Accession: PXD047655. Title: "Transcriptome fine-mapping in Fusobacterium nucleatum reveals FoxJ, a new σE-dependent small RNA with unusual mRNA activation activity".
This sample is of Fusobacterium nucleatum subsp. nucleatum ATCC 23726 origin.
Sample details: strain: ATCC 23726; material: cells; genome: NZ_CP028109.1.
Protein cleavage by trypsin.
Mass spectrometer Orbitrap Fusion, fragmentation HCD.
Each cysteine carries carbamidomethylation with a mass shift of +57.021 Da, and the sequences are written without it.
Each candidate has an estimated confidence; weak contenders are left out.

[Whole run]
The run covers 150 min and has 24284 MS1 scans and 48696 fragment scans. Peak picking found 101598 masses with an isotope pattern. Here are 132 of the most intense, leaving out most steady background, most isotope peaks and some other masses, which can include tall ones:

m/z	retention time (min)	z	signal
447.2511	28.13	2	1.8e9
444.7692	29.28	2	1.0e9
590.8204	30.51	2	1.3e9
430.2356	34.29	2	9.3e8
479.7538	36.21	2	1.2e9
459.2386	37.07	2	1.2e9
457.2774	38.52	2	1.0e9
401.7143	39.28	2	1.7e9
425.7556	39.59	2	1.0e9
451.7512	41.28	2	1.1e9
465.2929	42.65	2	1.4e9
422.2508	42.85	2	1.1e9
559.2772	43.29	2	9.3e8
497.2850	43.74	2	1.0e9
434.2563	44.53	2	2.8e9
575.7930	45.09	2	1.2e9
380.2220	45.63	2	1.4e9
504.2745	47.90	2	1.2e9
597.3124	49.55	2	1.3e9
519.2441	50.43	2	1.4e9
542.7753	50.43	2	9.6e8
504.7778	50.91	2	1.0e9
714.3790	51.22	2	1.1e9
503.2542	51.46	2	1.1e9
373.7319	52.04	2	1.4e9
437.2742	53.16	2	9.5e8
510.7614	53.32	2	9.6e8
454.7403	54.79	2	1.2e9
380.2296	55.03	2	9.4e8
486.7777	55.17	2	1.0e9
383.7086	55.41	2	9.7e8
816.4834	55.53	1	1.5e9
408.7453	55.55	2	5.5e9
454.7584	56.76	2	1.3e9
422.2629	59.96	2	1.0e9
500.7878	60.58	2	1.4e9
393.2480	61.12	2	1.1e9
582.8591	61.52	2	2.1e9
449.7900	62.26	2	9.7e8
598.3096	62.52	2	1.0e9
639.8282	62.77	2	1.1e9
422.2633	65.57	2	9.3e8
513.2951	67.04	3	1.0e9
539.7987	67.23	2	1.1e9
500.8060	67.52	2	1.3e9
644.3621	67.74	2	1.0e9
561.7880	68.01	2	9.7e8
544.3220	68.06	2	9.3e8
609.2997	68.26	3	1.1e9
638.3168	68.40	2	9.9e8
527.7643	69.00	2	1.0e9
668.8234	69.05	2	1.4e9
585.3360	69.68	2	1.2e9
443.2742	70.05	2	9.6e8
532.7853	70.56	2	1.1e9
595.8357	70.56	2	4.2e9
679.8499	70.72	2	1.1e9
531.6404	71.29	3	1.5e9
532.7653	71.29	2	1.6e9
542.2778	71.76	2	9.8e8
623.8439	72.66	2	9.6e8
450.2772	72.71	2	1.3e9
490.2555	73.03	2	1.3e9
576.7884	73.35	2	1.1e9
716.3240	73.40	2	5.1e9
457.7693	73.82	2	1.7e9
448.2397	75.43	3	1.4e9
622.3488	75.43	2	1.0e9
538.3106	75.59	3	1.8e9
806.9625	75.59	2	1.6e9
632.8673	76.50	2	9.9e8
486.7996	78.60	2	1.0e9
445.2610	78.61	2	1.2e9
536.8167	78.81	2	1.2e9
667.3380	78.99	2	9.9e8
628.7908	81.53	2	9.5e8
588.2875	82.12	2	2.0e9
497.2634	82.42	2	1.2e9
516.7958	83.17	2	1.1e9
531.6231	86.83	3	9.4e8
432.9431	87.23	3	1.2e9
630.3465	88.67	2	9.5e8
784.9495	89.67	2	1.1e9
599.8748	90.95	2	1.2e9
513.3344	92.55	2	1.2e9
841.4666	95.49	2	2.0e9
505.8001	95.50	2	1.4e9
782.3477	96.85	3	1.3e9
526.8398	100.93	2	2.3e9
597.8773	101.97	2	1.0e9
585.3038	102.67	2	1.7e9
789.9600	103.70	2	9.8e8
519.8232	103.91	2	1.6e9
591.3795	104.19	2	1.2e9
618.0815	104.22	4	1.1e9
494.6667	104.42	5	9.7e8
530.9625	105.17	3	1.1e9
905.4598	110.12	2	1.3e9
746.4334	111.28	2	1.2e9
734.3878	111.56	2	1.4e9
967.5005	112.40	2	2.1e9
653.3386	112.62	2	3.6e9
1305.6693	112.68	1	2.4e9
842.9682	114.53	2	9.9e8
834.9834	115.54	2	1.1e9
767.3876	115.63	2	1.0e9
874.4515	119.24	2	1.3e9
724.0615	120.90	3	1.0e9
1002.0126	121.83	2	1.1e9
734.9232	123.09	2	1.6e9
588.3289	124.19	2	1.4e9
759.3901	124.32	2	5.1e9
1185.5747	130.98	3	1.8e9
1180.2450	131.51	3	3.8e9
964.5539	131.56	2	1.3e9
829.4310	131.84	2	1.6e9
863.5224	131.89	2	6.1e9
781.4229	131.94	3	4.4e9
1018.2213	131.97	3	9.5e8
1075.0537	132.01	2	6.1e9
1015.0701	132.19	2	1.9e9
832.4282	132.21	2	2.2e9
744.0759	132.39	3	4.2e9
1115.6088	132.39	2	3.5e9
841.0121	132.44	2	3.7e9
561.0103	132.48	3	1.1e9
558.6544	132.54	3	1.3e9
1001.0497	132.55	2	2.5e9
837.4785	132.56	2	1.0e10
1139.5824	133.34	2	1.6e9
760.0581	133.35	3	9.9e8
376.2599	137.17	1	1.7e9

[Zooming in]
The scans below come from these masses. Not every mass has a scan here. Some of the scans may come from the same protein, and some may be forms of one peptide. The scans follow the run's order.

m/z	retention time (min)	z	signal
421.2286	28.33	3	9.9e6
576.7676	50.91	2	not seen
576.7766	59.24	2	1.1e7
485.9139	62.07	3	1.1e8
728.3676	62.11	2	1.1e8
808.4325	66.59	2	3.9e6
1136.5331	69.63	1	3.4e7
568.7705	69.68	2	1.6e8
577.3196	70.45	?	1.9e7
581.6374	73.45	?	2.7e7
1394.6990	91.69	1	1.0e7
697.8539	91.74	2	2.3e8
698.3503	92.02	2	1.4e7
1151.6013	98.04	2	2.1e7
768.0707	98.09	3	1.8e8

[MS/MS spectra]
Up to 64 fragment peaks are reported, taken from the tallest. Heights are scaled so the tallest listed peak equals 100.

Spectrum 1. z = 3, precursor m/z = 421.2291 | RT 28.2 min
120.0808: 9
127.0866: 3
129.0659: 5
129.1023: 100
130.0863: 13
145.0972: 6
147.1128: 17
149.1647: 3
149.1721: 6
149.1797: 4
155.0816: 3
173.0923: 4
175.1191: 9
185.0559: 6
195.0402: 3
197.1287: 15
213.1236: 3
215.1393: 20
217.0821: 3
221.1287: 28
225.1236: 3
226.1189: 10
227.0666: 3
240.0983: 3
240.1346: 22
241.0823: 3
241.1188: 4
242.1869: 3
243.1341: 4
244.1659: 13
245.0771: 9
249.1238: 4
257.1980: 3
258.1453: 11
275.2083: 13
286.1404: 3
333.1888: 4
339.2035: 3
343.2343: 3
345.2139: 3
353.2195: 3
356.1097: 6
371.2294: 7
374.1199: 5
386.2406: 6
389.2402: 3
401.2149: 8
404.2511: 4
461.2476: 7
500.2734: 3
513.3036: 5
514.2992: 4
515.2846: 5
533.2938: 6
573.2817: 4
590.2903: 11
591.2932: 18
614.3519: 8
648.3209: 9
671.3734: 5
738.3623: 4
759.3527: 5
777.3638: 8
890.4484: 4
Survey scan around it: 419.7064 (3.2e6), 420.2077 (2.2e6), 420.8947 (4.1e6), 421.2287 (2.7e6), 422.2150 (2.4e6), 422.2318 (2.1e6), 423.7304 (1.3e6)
Candidate: IKEIEDEEKK selected as M+1, 90%
Protein: Peptidase C26 (HMPREF0397_0372, D5RAY7)
What each peak is:
129.10  y1-H2O
130.09  y1-NH3
147.11  y1
242.19  b2
257.20  y2-H2O
258.15  y4-H2O 2+
275.21  y2
343.23  a3
353.22  b3-H2O
356.11  int EDE-H2O
371.23  b3
374.12  int EDE
386.24  y3-H2O
404.25  y3
500.27  int KEIE
515.28  y4-H2O
533.29  y4
648.32  y5
759.35  y6-H2O
777.36  y6
890.45  y7

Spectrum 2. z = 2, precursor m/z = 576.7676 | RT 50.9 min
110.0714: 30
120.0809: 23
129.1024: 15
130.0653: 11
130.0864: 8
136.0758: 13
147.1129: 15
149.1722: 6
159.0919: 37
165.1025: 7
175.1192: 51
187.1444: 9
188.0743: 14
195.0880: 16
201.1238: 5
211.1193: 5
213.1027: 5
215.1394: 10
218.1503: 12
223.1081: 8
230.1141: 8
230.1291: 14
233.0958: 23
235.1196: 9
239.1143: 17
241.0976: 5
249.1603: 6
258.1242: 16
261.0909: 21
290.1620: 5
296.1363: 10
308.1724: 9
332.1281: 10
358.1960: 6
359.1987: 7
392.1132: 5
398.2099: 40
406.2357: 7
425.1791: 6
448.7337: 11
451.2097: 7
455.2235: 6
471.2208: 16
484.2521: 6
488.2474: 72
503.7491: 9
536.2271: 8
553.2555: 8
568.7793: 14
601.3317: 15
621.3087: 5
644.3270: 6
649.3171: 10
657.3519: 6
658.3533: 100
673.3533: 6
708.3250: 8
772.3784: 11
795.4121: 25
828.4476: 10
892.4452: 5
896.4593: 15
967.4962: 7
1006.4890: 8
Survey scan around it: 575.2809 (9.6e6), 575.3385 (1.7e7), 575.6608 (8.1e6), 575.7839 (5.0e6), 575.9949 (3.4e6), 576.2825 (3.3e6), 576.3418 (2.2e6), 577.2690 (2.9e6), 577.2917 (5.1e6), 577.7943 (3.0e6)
Candidate: MEAIDEM[Oxidation]VAK, 90%
Protein: Phosphoenolpyruvate-dependent sugar phosphotransferase system, EIIA 2 (fruA, D5RB98)
What each peak is:
129.10  y1-H2O
130.09  y1-NH3
147.11  y1
201.12  y2-NH3
218.15  y2
233.10  a2
261.09  b2
332.13  b3
644.33  y6-CH4SO
708.33  y6
828.45  y8-CH4SO
892.45  y8

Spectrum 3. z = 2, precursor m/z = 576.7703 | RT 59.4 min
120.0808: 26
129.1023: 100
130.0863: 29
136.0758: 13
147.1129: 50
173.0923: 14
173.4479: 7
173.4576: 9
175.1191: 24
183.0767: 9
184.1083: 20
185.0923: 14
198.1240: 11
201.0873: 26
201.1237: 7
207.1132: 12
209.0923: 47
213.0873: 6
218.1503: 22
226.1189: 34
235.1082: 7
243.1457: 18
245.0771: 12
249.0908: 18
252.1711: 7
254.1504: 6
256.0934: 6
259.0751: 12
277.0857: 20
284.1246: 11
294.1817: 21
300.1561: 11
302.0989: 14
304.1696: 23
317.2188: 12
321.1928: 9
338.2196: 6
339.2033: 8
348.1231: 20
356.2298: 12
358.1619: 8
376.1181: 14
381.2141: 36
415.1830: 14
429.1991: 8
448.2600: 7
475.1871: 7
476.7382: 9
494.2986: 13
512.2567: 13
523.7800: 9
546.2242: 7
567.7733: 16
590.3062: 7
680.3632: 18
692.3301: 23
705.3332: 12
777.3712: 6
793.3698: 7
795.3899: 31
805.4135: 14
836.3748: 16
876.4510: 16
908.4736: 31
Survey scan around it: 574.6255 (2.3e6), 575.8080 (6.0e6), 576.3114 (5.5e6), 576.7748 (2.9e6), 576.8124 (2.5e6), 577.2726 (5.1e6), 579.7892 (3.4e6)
Candidate: M[Oxidation]EAIDEMVAK, 99%
Protein: Phosphoenolpyruvate-dependent sugar phosphotransferase system, EIIA 2 (fruA, D5RB98)
What each peak is:
129.10  y1-H2O
130.09  y1-NH3
147.11  y1
201.12  y2-NH3
213.09  b2-CH4SO
218.15  y2
249.09  a2
259.08  b2-H2O
277.09  b2
284.12  b3-CH4SO
300.16  int AID
317.22  y3
348.12  b3
358.16  int IDE
376.12  int DEM
429.20  int EAID
448.26  y4
475.19  int DEMV
692.33  y6
805.41  y7
876.45  y8

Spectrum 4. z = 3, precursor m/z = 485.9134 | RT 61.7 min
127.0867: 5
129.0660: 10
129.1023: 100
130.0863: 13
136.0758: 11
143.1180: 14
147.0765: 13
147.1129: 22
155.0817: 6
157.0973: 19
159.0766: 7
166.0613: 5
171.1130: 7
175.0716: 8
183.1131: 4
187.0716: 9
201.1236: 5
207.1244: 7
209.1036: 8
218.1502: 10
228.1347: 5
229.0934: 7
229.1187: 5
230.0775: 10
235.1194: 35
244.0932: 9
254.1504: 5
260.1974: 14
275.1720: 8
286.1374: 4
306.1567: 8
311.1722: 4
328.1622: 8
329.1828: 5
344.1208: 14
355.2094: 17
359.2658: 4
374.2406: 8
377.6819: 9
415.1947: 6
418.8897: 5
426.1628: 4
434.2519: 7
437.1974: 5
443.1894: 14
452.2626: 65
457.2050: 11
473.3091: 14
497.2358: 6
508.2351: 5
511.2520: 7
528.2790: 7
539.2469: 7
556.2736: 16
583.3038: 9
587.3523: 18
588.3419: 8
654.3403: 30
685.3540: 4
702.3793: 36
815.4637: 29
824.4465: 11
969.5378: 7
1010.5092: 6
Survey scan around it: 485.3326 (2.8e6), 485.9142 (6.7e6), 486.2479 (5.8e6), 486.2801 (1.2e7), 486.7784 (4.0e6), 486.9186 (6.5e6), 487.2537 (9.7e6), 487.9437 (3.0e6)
Candidate: SSTGLGEGIAMPHAK, 99%
Protein: Phosphoenolpyruvate-dependent sugar phosphotransferase system, EIIA 2 (fruA, D5RB98)
What each peak is:
129.10  y1-H2O
130.09  y1-NH3
147.08  a2
147.11  y1
175.07  b2
201.12  y2-NH3
218.15  y2
228.13  int GLG
244.09  int GEG
306.16  int PHA
329.18  int TGLG
355.21  y3
434.25  y4-H2O
437.20  int AMPH
452.26  y4
583.30  y5
654.34  y6
824.45  y8
1010.51  y10
Apparently also in the isolation window: GVLDNNVIK (2+, m/z 486.28): b2 157.10, y2 260.20, y3 359.27, y4 473.31, y5 587.35, y6 702.38, y7 815.46

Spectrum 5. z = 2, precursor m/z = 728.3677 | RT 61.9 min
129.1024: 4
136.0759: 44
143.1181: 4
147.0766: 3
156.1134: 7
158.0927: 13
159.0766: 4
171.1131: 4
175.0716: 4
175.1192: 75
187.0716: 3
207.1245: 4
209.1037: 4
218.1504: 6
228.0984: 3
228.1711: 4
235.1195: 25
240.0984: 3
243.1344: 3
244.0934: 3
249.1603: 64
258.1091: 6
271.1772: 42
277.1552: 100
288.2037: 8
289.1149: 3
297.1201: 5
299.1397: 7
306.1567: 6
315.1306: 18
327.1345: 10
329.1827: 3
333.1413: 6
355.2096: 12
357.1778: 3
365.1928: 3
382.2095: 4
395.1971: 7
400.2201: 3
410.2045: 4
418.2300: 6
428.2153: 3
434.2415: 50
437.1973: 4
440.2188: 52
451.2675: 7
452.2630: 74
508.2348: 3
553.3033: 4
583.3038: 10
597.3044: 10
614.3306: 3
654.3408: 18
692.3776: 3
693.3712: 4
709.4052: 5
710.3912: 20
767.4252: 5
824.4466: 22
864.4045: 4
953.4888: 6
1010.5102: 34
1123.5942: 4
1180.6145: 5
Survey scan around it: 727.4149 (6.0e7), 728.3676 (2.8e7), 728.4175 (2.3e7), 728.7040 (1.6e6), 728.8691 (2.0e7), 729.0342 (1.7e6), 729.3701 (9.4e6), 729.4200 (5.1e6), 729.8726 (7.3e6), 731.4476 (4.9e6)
The same neutral mass as scan 4, at another charge and at about the same time. Recurring here: scan 4's b2, y2, y3, y4, y5, y6, y8 and y10.
Candidate: SSTGLGEGIAMPHAK, 99%
Protein: Phosphoenolpyruvate-dependent sugar phosphotransferase system, EIIA 2 (fruA, D5RB98)
What each peak is:
129.10  y1-H2O
147.08  a2
175.07  b2
218.15  y2
244.09  int GEG
258.11  b3-H2O
306.16  int PHA
315.13  b4-H2O
329.18  int TGLG
333.14  b4
355.21  y3
357.18  int GLGE
428.22  b5-H2O
437.20  int AMPH
452.26  y4
583.30  y5
654.34  y6
767.43  y7
824.45  y8
953.49  y9
1010.51  y10
1123.59  y11
1180.61  y12

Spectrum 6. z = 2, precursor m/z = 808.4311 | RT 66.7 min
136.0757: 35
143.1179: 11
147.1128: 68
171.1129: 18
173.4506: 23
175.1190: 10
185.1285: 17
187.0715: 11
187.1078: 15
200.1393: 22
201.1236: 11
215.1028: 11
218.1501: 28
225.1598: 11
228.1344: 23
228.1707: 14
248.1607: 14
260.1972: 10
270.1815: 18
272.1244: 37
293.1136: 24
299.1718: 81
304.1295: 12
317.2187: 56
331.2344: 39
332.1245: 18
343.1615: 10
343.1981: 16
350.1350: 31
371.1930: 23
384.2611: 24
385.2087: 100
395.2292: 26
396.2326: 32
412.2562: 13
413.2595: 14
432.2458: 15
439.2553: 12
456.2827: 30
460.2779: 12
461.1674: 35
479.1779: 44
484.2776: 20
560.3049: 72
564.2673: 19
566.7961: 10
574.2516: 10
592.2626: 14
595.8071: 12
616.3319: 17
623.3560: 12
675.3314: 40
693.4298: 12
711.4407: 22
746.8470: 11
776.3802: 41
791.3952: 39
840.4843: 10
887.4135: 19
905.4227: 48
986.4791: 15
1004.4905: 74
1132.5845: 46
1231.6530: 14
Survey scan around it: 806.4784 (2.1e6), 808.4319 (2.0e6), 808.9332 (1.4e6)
Candidate: LGVDVKVETN[Deamidated]GADGIK, 99%
Protein: Phosphoenolpyruvate-dependent sugar phosphotransferase system, EIIA 2 (fruA, D5RB98)
What each peak is:
143.12  a2
147.11  y1
171.11  b2
187.07  int AD
187.11  int VD-CO
215.10  int VD
228.17  int VK
260.20  y2
270.18  b3
272.12  int GVD
317.22  y3
343.20  int DVK
371.19  int GVDV
385.21  b4
432.25  y4
456.28  a5
484.28  b5
560.30  y6
566.80  y11 2+
616.33  y12 2+
675.33  y7
693.43  b7-H2O
711.44  b7
776.38  y8
840.48  b8
887.41  y9-H2O
905.42  y9
986.48  y10-H2O
1004.49  y10
1132.58  y11
1231.65  y12

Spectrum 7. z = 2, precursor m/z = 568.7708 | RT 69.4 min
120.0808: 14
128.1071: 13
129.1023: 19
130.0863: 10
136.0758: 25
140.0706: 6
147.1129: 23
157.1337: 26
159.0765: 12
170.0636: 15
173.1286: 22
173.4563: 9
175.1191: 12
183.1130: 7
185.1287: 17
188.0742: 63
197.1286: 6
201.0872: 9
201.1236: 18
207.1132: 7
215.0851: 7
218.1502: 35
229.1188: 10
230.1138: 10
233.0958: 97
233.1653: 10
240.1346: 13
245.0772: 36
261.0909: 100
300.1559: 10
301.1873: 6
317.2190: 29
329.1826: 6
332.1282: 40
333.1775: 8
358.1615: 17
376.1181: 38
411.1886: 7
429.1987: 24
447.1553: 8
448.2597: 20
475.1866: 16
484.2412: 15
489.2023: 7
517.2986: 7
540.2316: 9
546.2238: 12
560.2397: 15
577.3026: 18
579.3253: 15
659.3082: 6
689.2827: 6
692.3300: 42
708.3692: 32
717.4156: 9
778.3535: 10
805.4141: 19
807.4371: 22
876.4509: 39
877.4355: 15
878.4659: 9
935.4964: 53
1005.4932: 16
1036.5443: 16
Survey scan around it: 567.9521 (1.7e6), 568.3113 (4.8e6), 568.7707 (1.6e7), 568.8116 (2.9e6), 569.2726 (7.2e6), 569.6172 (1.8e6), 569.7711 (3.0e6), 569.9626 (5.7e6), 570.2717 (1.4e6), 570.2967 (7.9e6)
Compared with scan 2, this peptide measures about 15.99 Da lighter. The peaks in common include scan 2's b2, b3, y1 and y2. Moved by the same mass: scan 2's y6 to 692.33, y8 to 876.45.
Candidate: MEAIDEMVAK, 99%
Protein: Phosphoenolpyruvate-dependent sugar phosphotransferase system, EIIA 2 (fruA, D5RB98)
What each peak is:
129.10  y1-H2O
130.09  y1-NH3
147.11  y1
157.13  int AI-CO
185.13  int AI
201.09  int EA
201.12  y2-NH3
218.15  y2
229.12  int ID
233.10  a2
245.08  int DE
261.09  b2
300.16  int AID
317.22  y3
332.13  b3
358.16  int IDE
376.12  int DEM
429.20  int EAID
448.26  y4
475.19  int DEMV
489.20  int IDEM
560.24  b5
577.30  y5
689.28  b6
692.33  y6
805.41  y7
876.45  y8
1005.49  y9

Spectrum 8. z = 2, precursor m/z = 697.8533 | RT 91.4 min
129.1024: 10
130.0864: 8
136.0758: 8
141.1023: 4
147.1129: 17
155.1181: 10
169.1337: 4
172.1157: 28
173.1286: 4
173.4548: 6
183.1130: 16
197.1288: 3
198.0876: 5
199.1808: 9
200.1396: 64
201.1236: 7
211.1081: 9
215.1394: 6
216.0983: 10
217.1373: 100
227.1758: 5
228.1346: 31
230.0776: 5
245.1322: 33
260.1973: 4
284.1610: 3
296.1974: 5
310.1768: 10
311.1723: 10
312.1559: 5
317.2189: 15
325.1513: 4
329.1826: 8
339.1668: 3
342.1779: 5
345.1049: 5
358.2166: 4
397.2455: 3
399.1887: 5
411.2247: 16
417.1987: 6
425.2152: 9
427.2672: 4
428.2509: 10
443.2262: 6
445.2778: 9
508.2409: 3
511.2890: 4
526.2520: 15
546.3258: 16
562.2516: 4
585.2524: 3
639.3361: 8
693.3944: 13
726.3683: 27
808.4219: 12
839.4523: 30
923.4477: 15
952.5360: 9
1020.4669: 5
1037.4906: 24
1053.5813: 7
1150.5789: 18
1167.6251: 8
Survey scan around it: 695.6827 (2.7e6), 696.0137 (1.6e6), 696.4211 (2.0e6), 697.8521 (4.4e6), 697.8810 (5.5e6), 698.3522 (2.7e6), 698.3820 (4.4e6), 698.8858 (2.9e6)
Candidate: MLLNDDFTQGLK, 99%
Protein: Phosphoenolpyruvate-dependent sugar phosphotransferase system, EIIA 2 (fruA, D5RB98)
What each peak is:
129.10  y1-H2O
130.09  y1-NH3
147.11  y1
217.14  a2
245.13  b2
260.20  y2
317.22  y3
345.10  int NDD
358.22  b3
427.27  y4-H2O
428.25  y4-NH3
445.28  y4
546.33  y5
693.39  y6
808.42  y7
923.45  y8
1020.47  y9-NH3
1037.49  y9
1150.58  y10
Apparently also in the isolation window: NLNTIISIDTYK (2+, m/z 697.88): b2 228.13, y2 310.18, b3 342.18, y3 411.22, b4 443.23, y4 526.25, y5 639.34, y6 726.37, y7 839.45, y8 952.54, y9 1053.58, y10 1167.63

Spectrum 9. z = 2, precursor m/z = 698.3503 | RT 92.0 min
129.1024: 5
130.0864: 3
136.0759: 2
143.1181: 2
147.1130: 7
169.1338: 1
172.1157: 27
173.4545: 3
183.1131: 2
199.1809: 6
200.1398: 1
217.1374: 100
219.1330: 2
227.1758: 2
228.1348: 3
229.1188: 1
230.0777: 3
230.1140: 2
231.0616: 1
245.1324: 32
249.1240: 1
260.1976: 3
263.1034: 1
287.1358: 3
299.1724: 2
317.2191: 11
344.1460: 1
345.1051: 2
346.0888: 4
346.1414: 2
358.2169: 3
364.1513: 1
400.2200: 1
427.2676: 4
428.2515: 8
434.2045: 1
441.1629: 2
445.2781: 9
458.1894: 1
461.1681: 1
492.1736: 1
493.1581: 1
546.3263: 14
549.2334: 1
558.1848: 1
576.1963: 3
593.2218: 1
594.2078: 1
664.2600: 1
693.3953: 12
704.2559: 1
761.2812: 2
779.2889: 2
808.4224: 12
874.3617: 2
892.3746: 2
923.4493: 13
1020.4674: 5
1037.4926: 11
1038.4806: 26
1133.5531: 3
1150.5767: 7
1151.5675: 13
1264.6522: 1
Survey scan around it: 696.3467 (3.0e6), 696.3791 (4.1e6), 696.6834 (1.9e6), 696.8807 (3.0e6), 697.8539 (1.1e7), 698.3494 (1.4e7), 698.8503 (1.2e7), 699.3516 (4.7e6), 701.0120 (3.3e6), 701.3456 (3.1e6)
Candidate: MLLNDDFTQGLK selected as M+1, 90%
Protein: Phosphoenolpyruvate-dependent sugar phosphotransferase system, EIIA 2 (fruA, D5RB98)
What each peak is:
129.10  y1-H2O
130.09  y1-NH3
147.11  y1
199.18  int LL-CO
200.14  int LN-CO
217.14  a2
227.18  int LL
228.13  int LN
230.08  int ND
230.11  int TQ
231.06  int DD
245.13  b2
249.12  int FT
260.20  y2
263.10  int DF
287.14  int TQG
299.17  int QGL
317.22  y3
345.11  int NDD
346.14  int DFT-H2O
358.22  b3
364.15  int DFT
400.22  int TQGL
427.27  y4-H2O
428.25  y4-NH3
434.20  int FTQG
445.28  y4
458.19  int LNDD
492.17  int NDDF
546.33  y5
693.40  y6
808.42  y7
923.45  y8
1020.47  y9-NH3
1037.49  y9
1133.55  y10-NH3
1150.58  y10

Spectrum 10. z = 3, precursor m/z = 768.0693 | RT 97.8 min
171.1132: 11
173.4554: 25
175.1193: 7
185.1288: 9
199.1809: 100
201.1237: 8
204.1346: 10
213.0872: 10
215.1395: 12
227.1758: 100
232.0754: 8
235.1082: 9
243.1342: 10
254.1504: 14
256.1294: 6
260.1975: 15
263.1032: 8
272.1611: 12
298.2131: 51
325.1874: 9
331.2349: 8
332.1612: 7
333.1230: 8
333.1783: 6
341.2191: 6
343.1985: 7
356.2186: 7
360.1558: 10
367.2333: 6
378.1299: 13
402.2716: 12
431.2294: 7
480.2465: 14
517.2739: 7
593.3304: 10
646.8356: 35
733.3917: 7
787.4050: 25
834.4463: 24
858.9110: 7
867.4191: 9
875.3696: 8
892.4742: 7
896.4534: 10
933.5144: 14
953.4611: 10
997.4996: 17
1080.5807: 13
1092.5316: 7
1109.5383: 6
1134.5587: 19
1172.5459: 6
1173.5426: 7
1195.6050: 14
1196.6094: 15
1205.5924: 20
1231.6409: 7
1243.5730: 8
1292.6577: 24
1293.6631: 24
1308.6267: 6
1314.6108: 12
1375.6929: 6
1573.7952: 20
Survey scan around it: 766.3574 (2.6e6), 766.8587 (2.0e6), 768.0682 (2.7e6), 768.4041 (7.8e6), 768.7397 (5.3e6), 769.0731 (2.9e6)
Candidate: ILAVTACPTGIAHTYMAEAALK, 99%
Protein: Phosphoenolpyruvate-dependent sugar phosphotransferase system, EIIA 2 (fruA, D5RB98)
What each peak is:
171.11  int AV
185.13  int LA
199.18  a2
201.12  int VT
227.18  b2
232.08  int AC
254.15  int AVT-H2O
256.13  int PTG
260.20  y2
272.16  int AVT
298.21  b3
331.23  y3
333.12  int TAC
343.20  int AVTA
402.27  y4
733.39  y7
787.41  y15 2+
858.91  y16-NH3 2+
867.42  y16 2+
896.45  y8
953.46  y18 2+
997.50  y9
1134.56  y10
1205.59  y11
1375.69  y13
1573.80  y15

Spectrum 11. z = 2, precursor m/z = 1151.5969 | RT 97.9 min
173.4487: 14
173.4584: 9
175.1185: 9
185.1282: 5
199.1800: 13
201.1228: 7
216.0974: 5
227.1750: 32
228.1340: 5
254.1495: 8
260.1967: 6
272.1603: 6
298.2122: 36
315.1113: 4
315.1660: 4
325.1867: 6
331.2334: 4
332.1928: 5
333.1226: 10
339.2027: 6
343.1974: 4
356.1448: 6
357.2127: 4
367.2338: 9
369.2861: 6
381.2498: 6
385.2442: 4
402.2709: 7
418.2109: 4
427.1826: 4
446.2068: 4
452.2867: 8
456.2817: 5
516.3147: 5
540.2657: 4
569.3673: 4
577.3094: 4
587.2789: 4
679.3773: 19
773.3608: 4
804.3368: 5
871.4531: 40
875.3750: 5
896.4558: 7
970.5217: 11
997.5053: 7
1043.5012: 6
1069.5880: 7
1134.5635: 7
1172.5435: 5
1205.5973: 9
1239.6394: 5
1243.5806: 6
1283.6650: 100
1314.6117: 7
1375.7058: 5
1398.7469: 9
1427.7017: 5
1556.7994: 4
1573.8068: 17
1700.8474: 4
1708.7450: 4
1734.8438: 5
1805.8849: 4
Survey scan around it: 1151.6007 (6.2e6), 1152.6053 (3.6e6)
The same neutral mass as scan 10, at another charge and at about the same time. The peaks in common include that scan's y3, y4, y8, y9, y10, y11, y13 and y15.
Candidate: ILAVTACPTGIAHTYMAEAALK, 99%
Protein: Phosphoenolpyruvate-dependent sugar phosphotransferase system, EIIA 2 (fruA, D5RB98)
What each peak is:
199.18  a2
227.18  b2
254.15  int AVT-H2O
260.20  y2
272.16  int AVT
298.21  b3
315.11  int TAC-H2O
331.23  y3
333.12  int TAC
343.20  int AVTA
385.24  y4-NH3
402.27  y4
569.37  b6
577.31  int PTGIAH
896.46  y8
997.51  y9
1134.56  y10
1205.60  y11
1375.71  y13
1573.81  y15
1700.85  b16

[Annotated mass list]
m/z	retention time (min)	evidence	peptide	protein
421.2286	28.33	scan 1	IKEIEDEEKK selected as M+1	Peptidase C26 (D5RAY7)
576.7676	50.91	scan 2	MEAIDEM[Oxidation]VAK	fruA
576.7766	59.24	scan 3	M[Oxidation]EAIDEMVAK	fruA
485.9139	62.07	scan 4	SSTGLGEGIAMPHAK	fruA
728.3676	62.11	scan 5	SSTGLGEGIAMPHAK	fruA
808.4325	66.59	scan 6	LGVDVKVETN[Deamidated]GADGIK	fruA
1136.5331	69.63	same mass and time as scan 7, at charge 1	MEAIDEMVAK	fruA
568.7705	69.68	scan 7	MEAIDEMVAK	fruA
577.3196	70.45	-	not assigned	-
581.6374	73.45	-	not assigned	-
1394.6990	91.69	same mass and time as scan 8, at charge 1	MLLNDDFTQGLK	fruA
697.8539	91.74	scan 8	MLLNDDFTQGLK	fruA
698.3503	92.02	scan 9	MLLNDDFTQGLK selected as M+1	fruA
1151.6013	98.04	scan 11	ILAVTACPTGIAHTYMAEAALK	fruA
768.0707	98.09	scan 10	ILAVTACPTGIAHTYMAEAALK	fruA

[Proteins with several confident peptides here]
- Scans 2, 3, 4, 5, 6, 7, 8, 9, 10 and 11: 5 peptides of Phosphoenolpyruvate-dependent sugar phosphotransferase system, EIIA 2 (fruA, D5RB98). These scans cover residues 22-31, 55-69, 123-134, 172-193 and 199-214 of its 623 residues.